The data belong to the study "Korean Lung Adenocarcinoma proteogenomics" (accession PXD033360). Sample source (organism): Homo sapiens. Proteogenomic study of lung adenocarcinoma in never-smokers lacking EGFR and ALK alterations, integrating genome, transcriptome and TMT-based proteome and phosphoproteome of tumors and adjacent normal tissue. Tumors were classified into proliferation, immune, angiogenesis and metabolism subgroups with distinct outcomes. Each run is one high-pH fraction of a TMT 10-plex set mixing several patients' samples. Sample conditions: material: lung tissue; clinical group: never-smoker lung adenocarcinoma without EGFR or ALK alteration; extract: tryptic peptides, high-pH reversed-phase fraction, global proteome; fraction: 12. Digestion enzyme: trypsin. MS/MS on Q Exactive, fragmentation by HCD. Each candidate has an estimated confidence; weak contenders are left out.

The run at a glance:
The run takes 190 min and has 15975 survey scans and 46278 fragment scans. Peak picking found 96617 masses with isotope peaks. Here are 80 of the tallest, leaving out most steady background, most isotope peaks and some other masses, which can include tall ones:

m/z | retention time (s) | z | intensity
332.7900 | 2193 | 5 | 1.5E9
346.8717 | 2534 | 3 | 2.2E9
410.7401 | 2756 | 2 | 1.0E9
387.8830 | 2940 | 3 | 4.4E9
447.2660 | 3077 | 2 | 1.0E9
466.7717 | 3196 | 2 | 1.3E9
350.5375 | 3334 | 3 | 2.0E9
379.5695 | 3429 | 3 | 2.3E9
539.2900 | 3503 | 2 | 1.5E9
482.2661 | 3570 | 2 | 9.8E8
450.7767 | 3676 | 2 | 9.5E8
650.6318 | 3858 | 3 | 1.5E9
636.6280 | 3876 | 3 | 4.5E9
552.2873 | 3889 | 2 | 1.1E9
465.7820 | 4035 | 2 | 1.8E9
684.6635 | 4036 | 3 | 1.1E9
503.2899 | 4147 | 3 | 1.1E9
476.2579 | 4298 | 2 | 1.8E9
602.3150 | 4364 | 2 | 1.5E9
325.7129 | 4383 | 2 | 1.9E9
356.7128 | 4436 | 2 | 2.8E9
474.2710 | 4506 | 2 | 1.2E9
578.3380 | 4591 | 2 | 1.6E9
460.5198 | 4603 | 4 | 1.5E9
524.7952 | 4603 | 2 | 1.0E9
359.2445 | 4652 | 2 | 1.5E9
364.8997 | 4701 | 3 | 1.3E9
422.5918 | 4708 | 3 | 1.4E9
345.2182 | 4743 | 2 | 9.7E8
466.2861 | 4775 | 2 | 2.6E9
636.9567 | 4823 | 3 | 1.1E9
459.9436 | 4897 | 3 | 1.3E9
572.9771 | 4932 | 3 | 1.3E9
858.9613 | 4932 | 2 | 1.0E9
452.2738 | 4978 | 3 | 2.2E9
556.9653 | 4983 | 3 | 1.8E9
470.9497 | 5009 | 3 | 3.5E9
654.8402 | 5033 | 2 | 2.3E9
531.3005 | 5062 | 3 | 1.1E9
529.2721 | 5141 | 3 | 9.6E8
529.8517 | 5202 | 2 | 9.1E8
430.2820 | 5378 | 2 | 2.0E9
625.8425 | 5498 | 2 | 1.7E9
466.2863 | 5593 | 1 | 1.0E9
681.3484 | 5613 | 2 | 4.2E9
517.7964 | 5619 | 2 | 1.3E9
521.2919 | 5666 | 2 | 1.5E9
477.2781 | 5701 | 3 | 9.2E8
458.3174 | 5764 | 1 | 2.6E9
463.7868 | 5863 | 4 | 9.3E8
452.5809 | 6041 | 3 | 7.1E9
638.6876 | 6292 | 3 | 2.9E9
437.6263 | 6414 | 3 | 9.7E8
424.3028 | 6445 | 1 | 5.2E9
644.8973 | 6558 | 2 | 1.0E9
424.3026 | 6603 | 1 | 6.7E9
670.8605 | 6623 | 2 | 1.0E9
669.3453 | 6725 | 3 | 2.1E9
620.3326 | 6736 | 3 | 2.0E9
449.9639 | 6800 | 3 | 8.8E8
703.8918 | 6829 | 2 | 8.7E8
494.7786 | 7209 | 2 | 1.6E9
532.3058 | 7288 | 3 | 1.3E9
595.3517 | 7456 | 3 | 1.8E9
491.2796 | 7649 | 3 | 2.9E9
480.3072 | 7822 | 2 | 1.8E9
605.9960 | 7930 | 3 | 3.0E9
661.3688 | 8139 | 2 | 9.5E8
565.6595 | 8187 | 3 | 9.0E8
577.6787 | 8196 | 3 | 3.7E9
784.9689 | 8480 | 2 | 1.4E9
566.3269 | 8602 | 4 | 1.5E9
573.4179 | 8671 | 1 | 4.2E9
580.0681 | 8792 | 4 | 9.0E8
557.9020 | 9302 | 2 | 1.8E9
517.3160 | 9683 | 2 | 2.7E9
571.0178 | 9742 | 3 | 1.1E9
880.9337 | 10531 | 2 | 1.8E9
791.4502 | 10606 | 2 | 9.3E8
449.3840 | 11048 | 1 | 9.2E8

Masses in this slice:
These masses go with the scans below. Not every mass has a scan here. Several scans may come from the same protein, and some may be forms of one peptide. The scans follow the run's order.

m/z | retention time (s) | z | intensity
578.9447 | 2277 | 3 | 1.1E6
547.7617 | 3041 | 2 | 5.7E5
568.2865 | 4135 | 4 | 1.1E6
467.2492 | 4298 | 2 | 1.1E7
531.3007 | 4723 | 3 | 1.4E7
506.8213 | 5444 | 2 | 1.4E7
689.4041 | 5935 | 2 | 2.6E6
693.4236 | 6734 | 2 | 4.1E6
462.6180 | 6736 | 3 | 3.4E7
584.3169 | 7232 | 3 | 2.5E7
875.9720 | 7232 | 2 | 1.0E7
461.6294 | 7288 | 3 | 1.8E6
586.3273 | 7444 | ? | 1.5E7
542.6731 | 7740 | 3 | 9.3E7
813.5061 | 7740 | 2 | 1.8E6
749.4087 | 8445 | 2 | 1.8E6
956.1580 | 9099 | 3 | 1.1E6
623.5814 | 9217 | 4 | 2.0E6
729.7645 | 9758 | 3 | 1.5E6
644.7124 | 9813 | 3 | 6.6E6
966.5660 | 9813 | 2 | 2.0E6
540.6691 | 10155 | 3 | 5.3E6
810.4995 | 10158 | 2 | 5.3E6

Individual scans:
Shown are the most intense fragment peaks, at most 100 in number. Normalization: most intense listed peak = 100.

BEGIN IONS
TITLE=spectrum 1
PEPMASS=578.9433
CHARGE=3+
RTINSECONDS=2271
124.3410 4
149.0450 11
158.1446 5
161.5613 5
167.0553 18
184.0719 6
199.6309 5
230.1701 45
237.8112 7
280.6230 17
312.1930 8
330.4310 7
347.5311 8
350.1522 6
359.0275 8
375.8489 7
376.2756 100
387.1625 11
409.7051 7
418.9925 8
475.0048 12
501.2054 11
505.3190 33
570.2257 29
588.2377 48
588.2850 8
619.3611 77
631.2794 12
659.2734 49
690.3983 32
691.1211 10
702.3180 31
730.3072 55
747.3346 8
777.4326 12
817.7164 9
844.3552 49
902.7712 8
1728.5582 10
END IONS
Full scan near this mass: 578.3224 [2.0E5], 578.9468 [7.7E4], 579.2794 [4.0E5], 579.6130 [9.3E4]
Top hit: RDDNSAANNSANEK(+229.16) (confidence 99%)
Ions assigned: y1 at 376.2756, y2 at 505.3190, y3 at 619.3611, y4 at 690.3983, y5 at 777.4326, b3 at 387.1625, b4 at 501.2054, b5 at 588.2377, b6 at 659.2734, b7 at 730.3072, b8 at 844.3552, b5-H2O at 570.2257, a6 at 631.2794, a7 at 702.3180, whole tag at 230.1701

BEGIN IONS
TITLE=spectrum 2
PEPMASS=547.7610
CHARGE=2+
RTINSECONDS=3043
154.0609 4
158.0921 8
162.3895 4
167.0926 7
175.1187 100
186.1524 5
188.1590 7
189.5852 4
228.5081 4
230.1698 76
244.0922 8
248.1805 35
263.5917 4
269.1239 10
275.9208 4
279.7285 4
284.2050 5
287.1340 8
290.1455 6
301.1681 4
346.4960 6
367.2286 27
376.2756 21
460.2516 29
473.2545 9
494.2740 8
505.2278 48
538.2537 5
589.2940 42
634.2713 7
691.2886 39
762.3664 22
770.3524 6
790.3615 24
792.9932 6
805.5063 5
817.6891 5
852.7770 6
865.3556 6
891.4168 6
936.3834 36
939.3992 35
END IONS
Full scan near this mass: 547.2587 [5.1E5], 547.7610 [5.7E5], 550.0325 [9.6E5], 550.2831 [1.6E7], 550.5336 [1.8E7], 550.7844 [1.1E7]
Top hit: (+229.16)-C(+57.02)DEGVER with an M+1 precursor (confidence 98%)
Ions assigned: y1 at 175.1187, y4 at 460.2516, y5 at 589.2940, b2 at 505.2278, b3 at 634.2713, b4 at 691.2886, b5 at 790.3615, y1-NH3 at 158.0921, y2-NH3 at 287.1340, a5 at 762.3664, prec-H2O(2+) at 538.2537, whole tag at 230.1698

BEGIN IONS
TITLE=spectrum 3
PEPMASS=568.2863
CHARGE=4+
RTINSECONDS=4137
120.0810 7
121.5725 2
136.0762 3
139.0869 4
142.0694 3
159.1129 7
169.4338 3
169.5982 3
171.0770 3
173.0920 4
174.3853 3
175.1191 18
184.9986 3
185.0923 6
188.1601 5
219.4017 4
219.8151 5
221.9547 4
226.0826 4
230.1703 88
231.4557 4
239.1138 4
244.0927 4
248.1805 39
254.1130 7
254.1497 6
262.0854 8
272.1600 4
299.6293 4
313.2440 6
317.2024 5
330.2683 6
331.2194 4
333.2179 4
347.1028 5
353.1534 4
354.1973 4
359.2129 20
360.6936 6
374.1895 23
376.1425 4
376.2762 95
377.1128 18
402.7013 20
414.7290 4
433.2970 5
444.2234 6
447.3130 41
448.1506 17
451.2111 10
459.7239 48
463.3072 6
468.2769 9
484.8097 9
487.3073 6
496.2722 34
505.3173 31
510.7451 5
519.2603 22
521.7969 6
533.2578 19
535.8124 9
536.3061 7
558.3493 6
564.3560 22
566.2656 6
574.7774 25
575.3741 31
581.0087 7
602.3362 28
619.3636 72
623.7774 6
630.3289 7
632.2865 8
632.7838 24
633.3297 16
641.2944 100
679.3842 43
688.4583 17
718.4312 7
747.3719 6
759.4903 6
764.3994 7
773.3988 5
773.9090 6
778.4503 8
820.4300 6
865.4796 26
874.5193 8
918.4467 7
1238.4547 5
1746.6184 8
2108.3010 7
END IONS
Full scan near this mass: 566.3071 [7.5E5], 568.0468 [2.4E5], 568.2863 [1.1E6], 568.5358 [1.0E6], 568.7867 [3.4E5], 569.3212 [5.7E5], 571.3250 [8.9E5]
Top hit: (+229.16)-EHHNGNFTDPSSVNEK(+229.16) (confidence 99%)
Ions assigned: y1 at 376.2762, y2 at 505.3173, y3 at 619.3636, y4 at 718.4312, b1 at 359.2129, b2 at 496.2722, b3 at 633.3297, b4 at 747.3719, b4(2+) at 374.1895, b5(2+) at 402.7013, b6 at 918.4467, b6(2+) at 459.7239, b7(2+) at 533.2578, b9(2+) at 641.2944, b15(3+) at 632.2865, y2-H2O at 487.3073, y3-NH3 at 602.3362, b6-NH3(2+) at 451.2111, b8-H2O(2+) at 574.7774, b9-NH3(2+) at 632.7838, a1 at 331.2194, a2 at 468.2769, int PS at 185.0923, int NE-H2O at 226.0826, int NE at 244.0927, imm F at 120.0810, whole tag at 230.1703

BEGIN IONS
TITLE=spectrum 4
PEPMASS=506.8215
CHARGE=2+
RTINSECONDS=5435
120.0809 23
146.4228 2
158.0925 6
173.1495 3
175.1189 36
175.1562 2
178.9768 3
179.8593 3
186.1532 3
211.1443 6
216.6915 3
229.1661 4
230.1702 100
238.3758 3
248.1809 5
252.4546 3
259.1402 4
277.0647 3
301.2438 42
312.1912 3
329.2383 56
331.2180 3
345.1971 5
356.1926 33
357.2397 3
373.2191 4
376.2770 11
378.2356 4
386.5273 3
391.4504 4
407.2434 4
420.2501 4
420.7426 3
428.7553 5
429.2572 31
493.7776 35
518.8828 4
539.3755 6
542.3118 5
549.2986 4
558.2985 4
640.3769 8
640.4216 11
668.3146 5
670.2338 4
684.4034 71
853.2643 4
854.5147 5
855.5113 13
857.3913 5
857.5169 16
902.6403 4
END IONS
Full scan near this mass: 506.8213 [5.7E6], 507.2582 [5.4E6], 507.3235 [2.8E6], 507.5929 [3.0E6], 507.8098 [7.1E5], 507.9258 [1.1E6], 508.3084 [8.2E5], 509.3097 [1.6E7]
Top hit: (+229.16)-VPLTPTR (confidence 65%); other (confidence 35%)
Ions assigned: y1 at 175.1189, y3 at 373.2191, y6 at 684.4034, b1 at 329.2383, b3 at 539.3755, b4 at 640.4216, y1-NH3 at 158.0925, y2-NH3 at 259.1402, y3-NH3 at 356.1926, a1 at 301.2438, int PL at 211.1443, int PLT at 312.1912, whole tag at 230.1702

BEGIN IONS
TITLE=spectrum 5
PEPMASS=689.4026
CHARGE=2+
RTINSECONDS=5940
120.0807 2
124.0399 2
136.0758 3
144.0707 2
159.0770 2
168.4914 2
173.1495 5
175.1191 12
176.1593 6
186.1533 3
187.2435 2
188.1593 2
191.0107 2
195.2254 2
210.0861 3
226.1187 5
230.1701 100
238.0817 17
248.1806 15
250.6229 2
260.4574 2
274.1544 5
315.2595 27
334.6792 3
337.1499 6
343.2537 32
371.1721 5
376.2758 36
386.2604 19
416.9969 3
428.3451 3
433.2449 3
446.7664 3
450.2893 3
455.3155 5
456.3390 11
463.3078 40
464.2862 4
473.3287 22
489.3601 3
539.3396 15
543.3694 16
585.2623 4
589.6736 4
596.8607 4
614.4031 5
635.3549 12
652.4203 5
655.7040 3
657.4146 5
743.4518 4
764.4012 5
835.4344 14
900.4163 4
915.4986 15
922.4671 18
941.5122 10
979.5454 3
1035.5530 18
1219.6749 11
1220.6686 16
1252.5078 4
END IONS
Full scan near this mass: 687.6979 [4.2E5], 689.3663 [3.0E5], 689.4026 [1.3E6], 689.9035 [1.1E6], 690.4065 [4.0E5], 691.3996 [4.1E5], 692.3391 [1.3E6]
Top hit: (+229.16)-IISAEGDSK(+229.16) (confidence 99%)
Ions assigned: y1 at 376.2758, y2 at 463.3078, y4 at 635.3549, y5 at 764.4012, y6 at 835.4344, y7 at 922.4671, y8 at 1035.5530, b1 at 343.2537, b2 at 456.3390, b3 at 543.3694, b4 at 614.4031, b5 at 743.4518, b7 at 915.4986, a1 at 315.2595, a2 at 428.3451, int SA at 159.0770, whole tag at 230.1701

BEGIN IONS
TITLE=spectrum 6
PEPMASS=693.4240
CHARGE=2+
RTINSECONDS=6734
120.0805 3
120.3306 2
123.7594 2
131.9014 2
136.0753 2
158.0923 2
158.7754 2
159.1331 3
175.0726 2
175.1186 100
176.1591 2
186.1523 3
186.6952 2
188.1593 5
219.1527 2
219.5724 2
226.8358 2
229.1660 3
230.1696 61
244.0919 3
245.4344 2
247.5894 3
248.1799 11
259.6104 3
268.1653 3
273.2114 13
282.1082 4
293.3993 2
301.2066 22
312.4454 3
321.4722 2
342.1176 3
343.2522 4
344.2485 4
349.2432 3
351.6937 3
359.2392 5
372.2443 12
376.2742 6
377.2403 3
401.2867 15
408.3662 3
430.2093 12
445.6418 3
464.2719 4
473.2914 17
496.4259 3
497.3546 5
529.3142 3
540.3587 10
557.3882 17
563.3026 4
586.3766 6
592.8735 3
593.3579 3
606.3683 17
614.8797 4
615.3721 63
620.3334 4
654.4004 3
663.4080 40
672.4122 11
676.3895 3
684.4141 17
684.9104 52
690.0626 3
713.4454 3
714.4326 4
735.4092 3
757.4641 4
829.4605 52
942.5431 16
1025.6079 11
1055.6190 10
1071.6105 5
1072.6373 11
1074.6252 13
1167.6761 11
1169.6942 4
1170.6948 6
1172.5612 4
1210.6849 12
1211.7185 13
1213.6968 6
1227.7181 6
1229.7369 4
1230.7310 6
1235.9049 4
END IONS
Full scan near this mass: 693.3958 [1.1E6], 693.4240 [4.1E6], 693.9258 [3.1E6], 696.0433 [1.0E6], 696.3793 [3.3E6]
Top hit: (+229.16)-AATLQDIIRR (confidence 99%)
Ions assigned: y1 at 175.1186, y4 at 557.3882, y5 at 672.4122, b1 at 301.2066, b2 at 372.2443, b3 at 473.2914, b4 at 586.3766, b5 at 714.4326, b6 at 829.4605, b7 at 942.5431, b8 at 1055.6190, b9 at 1211.7185, b9(2+) at 606.3683, y1-NH3 at 158.0923, y4-NH3 at 540.3587, y5-H2O at 654.4004, a1 at 273.2114, a2 at 344.2485, prec-H2O(2+) at 684.4141, prec-NH3(2+) at 684.9104, int QD at 244.0919, whole tag at 230.1696

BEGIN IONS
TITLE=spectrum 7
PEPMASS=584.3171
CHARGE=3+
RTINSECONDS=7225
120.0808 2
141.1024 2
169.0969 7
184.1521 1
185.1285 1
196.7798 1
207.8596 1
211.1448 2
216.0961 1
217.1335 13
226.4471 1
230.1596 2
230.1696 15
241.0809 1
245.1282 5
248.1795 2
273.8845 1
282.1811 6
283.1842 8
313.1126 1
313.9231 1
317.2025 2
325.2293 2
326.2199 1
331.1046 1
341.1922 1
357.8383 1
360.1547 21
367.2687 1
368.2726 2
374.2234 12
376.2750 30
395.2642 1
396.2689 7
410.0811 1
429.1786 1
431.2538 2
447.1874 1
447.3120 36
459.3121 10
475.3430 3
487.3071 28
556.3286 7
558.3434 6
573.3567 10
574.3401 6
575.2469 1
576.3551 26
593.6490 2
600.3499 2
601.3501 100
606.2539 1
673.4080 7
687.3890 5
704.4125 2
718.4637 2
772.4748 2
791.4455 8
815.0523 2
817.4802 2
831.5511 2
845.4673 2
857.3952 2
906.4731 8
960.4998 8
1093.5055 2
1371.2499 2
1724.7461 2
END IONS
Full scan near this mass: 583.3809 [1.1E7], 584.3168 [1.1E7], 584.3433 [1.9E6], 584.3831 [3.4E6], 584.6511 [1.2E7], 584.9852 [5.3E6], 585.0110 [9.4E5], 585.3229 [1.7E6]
Top hit: (+229.16)-SGINPFDSQEAK(+229.16) (confidence 99%)
Ions assigned: y1 at 376.2750, y2 at 447.3120, y3 at 576.3551, y4 at 704.4125, y5 at 791.4455, y6 at 906.4731, b1 at 317.2025, b2 at 374.2234, b3 at 487.3071, b4 at 601.3501, b6 at 845.4673, b7 at 960.4998, y3-H2O at 558.3434, y4-NH3 at 687.3890, a3 at 459.3121, a4 at 573.3567, a6 at 817.4802, int SQ at 216.0961, int PF-CO at 217.1335, int PF at 245.1282, int PFD at 360.1547, int PFDS at 447.1874, int PFDSQ at 575.2469, imm F at 120.0808, whole tag at 230.1696

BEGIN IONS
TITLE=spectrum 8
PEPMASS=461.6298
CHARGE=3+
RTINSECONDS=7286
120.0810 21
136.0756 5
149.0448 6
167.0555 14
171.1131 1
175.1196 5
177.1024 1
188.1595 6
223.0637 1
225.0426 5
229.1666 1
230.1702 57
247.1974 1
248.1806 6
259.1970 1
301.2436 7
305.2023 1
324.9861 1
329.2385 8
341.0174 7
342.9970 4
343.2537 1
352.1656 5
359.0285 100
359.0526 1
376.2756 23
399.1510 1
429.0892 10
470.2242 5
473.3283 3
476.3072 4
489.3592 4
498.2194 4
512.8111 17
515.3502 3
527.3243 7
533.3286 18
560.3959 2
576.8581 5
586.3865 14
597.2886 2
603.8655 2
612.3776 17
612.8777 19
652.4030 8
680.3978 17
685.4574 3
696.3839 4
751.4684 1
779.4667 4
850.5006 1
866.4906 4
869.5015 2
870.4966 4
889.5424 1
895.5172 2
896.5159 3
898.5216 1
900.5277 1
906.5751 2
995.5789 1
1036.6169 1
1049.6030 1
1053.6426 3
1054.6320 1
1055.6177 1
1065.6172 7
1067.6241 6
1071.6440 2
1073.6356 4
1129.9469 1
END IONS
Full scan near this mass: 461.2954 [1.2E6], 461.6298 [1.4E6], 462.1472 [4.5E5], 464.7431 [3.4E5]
Top hit: (+229.16)-VFGFVARK(+229.16) with an M+1 precursor (confidence 99%)
Ions assigned: y1 at 376.2756, y6 at 906.5751, y7 at 1053.6426, y7(2+) at 527.3243, b1 at 329.2385, b2 at 476.3072, b3 at 533.3286, b4 at 680.3978, b5 at 779.4667, b6 at 850.5006, y2-NH3 at 515.3502, y3-NH3 at 586.3865, y4-NH3 at 685.4574, y6-NH3 at 889.5424, y7-NH3 at 1036.6169, a1 at 301.2436, a4 at 652.4030, a5 at 751.4684, int FGF at 352.1656, imm F at 120.0810, whole tag at 230.1702

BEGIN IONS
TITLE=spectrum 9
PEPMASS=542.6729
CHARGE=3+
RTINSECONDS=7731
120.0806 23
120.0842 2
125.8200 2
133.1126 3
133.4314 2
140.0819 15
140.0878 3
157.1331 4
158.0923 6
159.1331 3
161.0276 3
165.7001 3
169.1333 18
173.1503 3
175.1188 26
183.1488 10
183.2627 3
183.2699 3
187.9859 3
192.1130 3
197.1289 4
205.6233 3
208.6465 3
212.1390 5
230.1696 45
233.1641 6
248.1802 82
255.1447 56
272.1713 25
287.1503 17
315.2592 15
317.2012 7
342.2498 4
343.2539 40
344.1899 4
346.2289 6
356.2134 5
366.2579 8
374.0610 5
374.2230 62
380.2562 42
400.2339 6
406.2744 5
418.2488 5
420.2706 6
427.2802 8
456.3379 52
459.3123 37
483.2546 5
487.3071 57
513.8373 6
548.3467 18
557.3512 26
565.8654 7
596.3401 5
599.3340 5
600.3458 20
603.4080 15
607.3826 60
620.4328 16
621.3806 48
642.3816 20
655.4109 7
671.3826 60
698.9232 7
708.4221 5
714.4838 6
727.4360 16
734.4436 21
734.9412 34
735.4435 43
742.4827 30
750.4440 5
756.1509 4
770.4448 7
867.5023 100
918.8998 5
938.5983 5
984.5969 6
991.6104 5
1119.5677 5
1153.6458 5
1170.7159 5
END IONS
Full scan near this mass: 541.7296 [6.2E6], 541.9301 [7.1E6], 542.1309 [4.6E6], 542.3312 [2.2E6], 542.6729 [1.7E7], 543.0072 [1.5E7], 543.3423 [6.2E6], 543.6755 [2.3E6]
Top hit: (+229.16)-ILFRPVASQLPR (confidence 99%)
Ions assigned: y1 at 175.1188, y2 at 272.1713, y5 at 600.3458, y6 at 671.3826, y7 at 770.4448, y8 at 867.5023, y11(2+) at 642.3816, b1 at 343.2539, b2 at 456.3379, b3 at 603.4080, b4(2+) at 380.2562, b7(2+) at 513.8373, b8(2+) at 557.3512, b9(2+) at 621.3806, y1-NH3 at 158.0923, y2-NH3 at 255.1447, y10-NH3 at 1153.6458, b4-NH3 at 742.4827, b5-NH3(2+) at 420.2706, b6-NH3 at 938.5983, b8-H2O(2+) at 548.3467, a1 at 315.2592, int PV-CO at 169.1333, int PV at 197.1289, int PVASQ at 483.2546, int PVASQL at 596.3401, imm F at 120.0806, whole tag at 230.1696

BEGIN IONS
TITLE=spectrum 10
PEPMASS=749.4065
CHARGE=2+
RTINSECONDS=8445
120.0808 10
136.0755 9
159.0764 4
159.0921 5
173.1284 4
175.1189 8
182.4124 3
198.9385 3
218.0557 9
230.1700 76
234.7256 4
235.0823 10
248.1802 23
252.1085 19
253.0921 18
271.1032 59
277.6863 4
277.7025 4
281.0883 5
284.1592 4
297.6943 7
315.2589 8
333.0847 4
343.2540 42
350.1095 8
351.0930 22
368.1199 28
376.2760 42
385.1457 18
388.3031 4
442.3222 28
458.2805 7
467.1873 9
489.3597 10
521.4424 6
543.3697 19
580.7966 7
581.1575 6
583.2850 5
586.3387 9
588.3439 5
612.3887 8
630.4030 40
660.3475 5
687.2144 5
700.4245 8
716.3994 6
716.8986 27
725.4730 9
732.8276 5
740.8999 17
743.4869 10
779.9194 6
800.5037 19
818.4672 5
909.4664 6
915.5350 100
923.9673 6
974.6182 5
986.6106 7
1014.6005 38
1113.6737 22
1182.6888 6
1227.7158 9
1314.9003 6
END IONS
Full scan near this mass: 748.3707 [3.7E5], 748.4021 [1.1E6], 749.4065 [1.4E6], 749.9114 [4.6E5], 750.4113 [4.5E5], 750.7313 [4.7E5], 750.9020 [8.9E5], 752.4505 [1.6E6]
Top hit: (+229.16)-LVTSIGDVVNHD (confidence 99%)
Ions assigned: y2 at 271.1032, y3 at 385.1457, y5 at 583.2850, b1 at 343.2540, b2 at 442.3222, b3 at 543.3697, b4 at 630.4030, b5 at 743.4869, b6 at 800.5037, b7 at 915.5350, b8 at 1014.6005, b9 at 1113.6737, b10 at 1227.7158, y2-H2O at 253.0921, y3-NH3 at 368.1199, y4-NH3 at 467.1873, b4-H2O at 612.3887, b5-H2O at 725.4730, a1 at 315.2589, a8 at 986.6106, prec-NH3(2+) at 740.8999, int NH at 252.1085, whole tag at 230.1700

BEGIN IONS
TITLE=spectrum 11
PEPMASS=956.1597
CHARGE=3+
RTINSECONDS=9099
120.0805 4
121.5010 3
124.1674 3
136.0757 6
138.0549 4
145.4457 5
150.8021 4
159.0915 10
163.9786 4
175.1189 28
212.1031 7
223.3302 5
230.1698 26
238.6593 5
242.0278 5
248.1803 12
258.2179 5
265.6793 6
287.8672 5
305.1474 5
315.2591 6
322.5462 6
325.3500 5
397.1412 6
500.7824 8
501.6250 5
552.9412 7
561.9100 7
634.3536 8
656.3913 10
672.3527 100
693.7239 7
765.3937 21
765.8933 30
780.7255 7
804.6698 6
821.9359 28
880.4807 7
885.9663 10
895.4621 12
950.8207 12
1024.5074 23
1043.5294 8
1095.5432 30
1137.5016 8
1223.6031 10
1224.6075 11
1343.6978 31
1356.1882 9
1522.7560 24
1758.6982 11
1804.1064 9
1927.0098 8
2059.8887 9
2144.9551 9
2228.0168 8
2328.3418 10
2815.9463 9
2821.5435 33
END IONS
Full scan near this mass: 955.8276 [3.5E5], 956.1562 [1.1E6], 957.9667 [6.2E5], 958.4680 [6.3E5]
Top hit: (+229.16)-LSSRPEEVTDWLQAENFSTATVR with an M+1 precursor (confidence 90%)
Ions assigned: y1 at 175.1189, y6 at 634.3536, y8 at 895.4621, y9 at 1024.5074, y10 at 1095.5432, y11 at 1223.6031, y13 at 1522.7560, b10 at 1343.6978, b10(2+) at 672.3527, b11(2+) at 765.3937, b12(2+) at 821.9359, b13(2+) at 885.9663, b4-NH3 at 656.3913, a1 at 315.2591, imm F at 120.0805, imm W at 159.0915, whole tag at 230.1698, b11(2+) isotope at 765.8933, y11 isotope at 1224.6075

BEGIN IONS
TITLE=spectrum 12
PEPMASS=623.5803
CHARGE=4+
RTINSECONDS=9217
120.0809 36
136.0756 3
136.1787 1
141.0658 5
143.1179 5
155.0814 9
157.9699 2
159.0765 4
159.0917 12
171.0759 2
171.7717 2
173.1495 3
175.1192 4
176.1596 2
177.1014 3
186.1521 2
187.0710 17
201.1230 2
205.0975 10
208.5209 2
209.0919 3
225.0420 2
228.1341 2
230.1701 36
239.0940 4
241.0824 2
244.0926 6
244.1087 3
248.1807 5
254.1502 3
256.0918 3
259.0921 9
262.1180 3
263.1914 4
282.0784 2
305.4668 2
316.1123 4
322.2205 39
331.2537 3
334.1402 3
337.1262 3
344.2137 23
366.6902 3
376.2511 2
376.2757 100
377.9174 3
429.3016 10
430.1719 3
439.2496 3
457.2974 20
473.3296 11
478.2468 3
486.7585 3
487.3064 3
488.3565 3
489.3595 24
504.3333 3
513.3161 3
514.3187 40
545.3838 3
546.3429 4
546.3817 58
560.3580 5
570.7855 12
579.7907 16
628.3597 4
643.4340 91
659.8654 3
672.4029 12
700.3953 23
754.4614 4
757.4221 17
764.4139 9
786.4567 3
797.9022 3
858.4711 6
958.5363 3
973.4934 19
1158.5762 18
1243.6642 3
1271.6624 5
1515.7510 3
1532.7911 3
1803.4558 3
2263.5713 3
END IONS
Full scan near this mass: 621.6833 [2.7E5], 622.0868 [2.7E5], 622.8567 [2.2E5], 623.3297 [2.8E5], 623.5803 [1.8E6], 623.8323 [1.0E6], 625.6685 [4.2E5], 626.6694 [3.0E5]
Top hit: (+229.16)-NIGWGTDQGIGGFGEEPGIK(+229.16) with an M+1 precursor (confidence 99%)
Ions assigned: y1 at 376.2757, y2 at 489.3595, y3 at 546.3817, y4 at 643.4340, y4(2+) at 322.2205, y7 at 958.5363, b1 at 344.2137, b2 at 457.2974, b3 at 514.3187, b4 at 700.3953, b5 at 757.4221, b6 at 858.4711, b7 at 973.4934, b9 at 1158.5762, b10 at 1271.6624, y5-H2O at 754.4614, b13-NH3 at 1515.7510, a2 at 429.3016, a4 at 672.4029, a10 at 1243.6642, int GT-H2O at 141.0658, int PG at 155.0814, int GT at 159.0765, int GF-CO at 177.1014, int GE at 187.0710, int GF at 205.0975, int GIG at 228.1341, int EE-H2O at 241.0824, int DQ at 244.0926, int GW at 244.1087, int EE at 259.0921, int GGF at 262.1180, int GEE at 316.1123, int FGE at 334.1402, imm F at 120.0809, imm W at 159.0917, whole tag at 230.1701

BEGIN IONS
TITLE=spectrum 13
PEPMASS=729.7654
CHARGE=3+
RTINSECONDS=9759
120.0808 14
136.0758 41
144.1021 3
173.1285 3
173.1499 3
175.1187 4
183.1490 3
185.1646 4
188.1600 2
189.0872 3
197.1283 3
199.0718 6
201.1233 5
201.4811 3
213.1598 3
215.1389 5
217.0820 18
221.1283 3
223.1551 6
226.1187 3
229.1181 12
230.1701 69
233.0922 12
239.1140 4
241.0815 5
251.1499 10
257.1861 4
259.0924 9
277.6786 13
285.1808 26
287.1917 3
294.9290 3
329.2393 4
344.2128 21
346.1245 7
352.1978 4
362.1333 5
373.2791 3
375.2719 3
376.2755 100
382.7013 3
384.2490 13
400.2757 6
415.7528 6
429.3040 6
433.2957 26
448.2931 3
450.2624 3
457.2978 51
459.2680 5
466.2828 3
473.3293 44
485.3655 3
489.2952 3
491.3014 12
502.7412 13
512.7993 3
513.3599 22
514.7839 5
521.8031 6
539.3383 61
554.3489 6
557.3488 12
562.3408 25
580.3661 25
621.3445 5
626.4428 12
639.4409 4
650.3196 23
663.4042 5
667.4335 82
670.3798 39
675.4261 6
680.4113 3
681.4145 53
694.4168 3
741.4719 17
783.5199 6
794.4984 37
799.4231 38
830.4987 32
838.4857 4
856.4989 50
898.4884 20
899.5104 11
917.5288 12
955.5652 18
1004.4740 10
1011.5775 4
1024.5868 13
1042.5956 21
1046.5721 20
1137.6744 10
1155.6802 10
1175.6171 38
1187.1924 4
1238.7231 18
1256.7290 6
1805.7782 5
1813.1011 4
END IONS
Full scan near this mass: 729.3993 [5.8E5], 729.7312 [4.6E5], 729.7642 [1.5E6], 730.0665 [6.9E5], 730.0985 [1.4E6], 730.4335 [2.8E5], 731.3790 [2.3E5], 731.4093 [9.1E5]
Top hit: (+229.16)-GLILDDVSLTHLTFGK(+229.16) (confidence 99%)
Ions assigned: y1 at 376.2755, y2 at 433.2957, y3 at 580.3661, y4 at 681.4145, y5 at 794.4984, y6(2+) at 466.2828, b1 at 287.1917, b2 at 400.2757, b3 at 513.3599, b4 at 626.4428, b5 at 741.4719, b6 at 856.4989, b7 at 955.5652, b8 at 1042.5956, b9 at 1155.6802, b10 at 1256.7290, y4-H2O at 663.4042, b6-H2O at 838.4857, b8-H2O at 1024.5868, b9-H2O at 1137.6744, b10-H2O at 1238.7231, a3 at 485.3655, int LTH at 352.1978, imm F at 120.0808, whole tag at 230.1701

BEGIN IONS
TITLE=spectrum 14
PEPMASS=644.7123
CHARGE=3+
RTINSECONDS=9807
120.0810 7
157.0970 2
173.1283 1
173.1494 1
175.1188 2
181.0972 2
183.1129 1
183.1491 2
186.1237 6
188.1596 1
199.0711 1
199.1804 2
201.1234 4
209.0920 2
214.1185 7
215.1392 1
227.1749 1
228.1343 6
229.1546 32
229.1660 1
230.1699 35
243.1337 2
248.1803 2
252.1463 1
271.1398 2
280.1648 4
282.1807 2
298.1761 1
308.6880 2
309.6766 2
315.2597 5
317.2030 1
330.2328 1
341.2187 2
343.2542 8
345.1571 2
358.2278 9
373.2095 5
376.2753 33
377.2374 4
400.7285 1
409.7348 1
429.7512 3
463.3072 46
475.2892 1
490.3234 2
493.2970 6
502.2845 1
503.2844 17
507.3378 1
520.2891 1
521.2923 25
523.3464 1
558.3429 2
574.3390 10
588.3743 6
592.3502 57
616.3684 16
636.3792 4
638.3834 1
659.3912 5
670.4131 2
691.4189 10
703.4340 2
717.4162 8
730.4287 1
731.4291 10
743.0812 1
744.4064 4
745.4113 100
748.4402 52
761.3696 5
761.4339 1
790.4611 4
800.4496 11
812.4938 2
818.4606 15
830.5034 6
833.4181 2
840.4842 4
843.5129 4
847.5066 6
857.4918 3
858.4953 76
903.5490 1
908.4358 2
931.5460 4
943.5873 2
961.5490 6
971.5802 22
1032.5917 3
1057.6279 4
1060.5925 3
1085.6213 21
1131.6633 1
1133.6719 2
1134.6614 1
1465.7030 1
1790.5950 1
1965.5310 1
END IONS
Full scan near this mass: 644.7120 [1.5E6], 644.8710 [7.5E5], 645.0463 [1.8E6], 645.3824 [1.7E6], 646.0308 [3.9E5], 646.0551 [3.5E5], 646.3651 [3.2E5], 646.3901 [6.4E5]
Top hit: (+229.16)-LC(+57.02)LELLNVGVESK(+229.16) (confidence 99%)
Ions assigned: y1 at 376.2753, y2 at 463.3072, y3 at 592.3502, y4 at 691.4189, y5 at 748.4402, y6 at 847.5066, y7 at 961.5490, b1 at 343.2542, b2 at 503.2844, b3 at 616.3684, b4 at 745.4113, b5 at 858.4953, b6 at 971.5802, b7 at 1085.6213, y3-H2O at 574.3390, y5-H2O at 730.4287, b5-H2O at 840.4842, a1 at 315.2597, a2 at 475.2892, a3 at 588.3743, a4 at 717.4162, a5 at 830.5034, a6 at 943.5873, a7 at 1057.6279, int VG at 157.0970, int NV-CO at 186.1237, int LL-CO at 199.1804, int NV at 214.1185, int LE-CO at 215.1392, int LL at 227.1749, int LN at 228.1343, int LE at 243.1337, int NVG at 271.1398, int LLN at 341.2187, whole tag at 230.1699

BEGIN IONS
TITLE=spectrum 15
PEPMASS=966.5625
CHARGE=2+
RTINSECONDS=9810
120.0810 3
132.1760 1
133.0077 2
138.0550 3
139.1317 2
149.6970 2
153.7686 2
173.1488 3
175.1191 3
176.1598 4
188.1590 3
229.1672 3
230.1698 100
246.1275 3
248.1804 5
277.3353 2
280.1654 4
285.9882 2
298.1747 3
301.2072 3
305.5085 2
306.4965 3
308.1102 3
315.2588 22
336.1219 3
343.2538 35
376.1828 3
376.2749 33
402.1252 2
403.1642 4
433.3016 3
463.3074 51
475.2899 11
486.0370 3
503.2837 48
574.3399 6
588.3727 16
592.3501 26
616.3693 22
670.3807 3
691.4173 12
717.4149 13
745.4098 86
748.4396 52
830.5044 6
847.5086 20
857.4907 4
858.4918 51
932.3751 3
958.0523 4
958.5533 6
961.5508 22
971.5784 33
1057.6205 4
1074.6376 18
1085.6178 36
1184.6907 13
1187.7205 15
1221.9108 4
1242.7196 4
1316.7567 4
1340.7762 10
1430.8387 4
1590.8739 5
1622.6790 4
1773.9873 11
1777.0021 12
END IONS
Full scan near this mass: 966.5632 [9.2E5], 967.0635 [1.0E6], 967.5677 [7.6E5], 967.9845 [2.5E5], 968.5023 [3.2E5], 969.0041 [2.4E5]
The same neutral mass as scan 14, at another charge and at about the same time. The peaks in common include scan 14's b7, y1, y2, y3, y4, y5, y6 and y7.
Top hit: (+229.16)-LC(+57.02)LELLNVGVESK(+229.16) (confidence 99%)
Ions assigned: y1 at 376.2749, y2 at 463.3074, y3 at 592.3501, y4 at 691.4173, y5 at 748.4396, y6 at 847.5086, y7 at 961.5508, y8 at 1074.6376, y9 at 1187.7205, y10 at 1316.7567, b1 at 343.2538, b2 at 503.2837, b3 at 616.3693, b4 at 745.4098, b5 at 858.4918, b6 at 971.5784, b7 at 1085.6178, b8 at 1184.6907, b10 at 1340.7762, y3-H2O at 574.3399, a1 at 315.2588, a2 at 475.2899, a3 at 588.3727, a4 at 717.4149, a5 at 830.5044, a7 at 1057.6205, prec-NH3(2+) at 958.0523, int C(+57.02)LE at 403.1642, whole tag at 230.1698, prec-NH3(2+) isotope at 958.5533

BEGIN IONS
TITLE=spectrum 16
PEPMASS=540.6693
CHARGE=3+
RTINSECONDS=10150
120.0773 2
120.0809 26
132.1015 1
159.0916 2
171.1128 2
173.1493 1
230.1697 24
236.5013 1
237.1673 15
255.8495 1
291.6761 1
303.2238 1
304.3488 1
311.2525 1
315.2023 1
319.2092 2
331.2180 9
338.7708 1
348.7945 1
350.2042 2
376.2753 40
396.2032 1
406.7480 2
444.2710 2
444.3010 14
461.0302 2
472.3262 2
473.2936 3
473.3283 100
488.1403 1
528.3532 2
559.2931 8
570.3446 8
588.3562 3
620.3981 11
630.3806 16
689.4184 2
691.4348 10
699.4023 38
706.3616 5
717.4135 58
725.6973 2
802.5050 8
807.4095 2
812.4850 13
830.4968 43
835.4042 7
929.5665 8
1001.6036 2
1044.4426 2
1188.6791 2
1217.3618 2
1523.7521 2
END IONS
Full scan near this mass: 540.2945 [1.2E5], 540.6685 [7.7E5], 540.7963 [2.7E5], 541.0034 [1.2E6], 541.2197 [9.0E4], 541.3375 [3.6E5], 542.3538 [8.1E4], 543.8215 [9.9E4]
Top hit: (+229.16)-TLWSLVAFPK(+229.16) (confidence 99%)
Ions assigned: y1 at 376.2753, y2 at 473.3283, y2(2+) at 237.1673, y3 at 620.3981, y4 at 691.4348, b1 at 331.2180, b2 at 444.3010, b3 at 630.3806, b4 at 717.4135, b5 at 830.4968, b6 at 929.5665, b4-H2O at 699.4023, b5-H2O at 812.4850, a1 at 303.2238, a4 at 689.4184, a5 at 802.5050, int VA at 171.1128, imm F at 120.0809, imm W at 159.0916, whole tag at 230.1697

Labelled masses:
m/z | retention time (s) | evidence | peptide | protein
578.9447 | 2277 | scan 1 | RDDNSAANNSANEK(+229.16) | EIF4G2
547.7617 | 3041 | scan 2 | (+229.16)-C(+57.02)DEGVER with an M+1 precursor | ARHGAP35
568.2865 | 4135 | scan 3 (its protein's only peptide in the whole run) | (+229.16)-EHHNGNFTDPSSVNEK(+229.16) | VMP1 (rests on one peptide)
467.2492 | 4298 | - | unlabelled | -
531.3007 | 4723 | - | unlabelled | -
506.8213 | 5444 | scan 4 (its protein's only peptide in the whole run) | (+229.16)-VPLTPTR (uncertain) | TNS3, if the peptide is right (rests on one peptide)
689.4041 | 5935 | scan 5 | (+229.16)-IISAEGDSK(+229.16) | PHB1
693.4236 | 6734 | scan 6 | (+229.16)-AATLQDIIRR | PYGB (or a close relative)
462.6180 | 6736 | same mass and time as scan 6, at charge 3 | (+229.16)-AATLQDIIRR | PYGB (or a close relative)
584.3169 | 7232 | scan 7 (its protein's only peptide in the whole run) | (+229.16)-SGINPFDSQEAK(+229.16) | COPS2 (rests on one peptide)
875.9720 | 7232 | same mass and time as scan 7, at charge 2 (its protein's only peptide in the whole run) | (+229.16)-SGINPFDSQEAK(+229.16) | COPS2 (rests on one peptide)
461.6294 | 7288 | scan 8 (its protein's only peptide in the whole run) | (+229.16)-VFGFVARK(+229.16) with an M+1 precursor | TNS3 (rests on one peptide)
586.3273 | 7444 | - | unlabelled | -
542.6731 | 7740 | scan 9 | (+229.16)-ILFRPVASQLPR | PHB1
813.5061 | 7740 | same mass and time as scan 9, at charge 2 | (+229.16)-ILFRPVASQLPR | PHB1
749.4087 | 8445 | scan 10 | (+229.16)-LVTSIGDVVNHD | PYGB
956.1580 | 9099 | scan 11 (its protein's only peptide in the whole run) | (+229.16)-LSSRPEEVTDWLQAENFSTATVR with an M+1 precursor | EPS8L3 (rests on one peptide)
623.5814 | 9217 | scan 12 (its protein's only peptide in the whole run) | (+229.16)-NIGWGTDQGIGGFGEEPGIK(+229.16) with an M+1 precursor | IER3IP1 (rests on one peptide)
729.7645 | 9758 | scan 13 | (+229.16)-GLILDDVSLTHLTFGK(+229.16) | PHB1
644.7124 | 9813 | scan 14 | (+229.16)-LC(+57.02)LELLNVGVESK(+229.16) | EIF4G2
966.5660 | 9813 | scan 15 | (+229.16)-LC(+57.02)LELLNVGVESK(+229.16) | EIF4G2
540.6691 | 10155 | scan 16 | (+229.16)-TLWSLVAFPK(+229.16) | CUL5
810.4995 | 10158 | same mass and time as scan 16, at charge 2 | (+229.16)-TLWSLVAFPK(+229.16) | CUL5

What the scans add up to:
- Scans 1, 14 and 15: 2 peptides of Eukaryotic translation initiation factor 4 gamma 2 (EIF4G2, P78344). These scans cover residues 58-71 and 96-108 of its 907 residues.
- Scans 5, 9 and 13: 3 peptides of Prohibitin 1 (PHB1, P35232). These scans cover residues 94-105, 162-177 and 211-219 of its 272 residues.
- Scans 6 and 10: 2 peptides of Glycogen phosphorylase, brain form (PYGB, P11216). These scans cover residues 302-311 and 623-634 of its 843 residues. 1 of the peptides could also come from a close relative.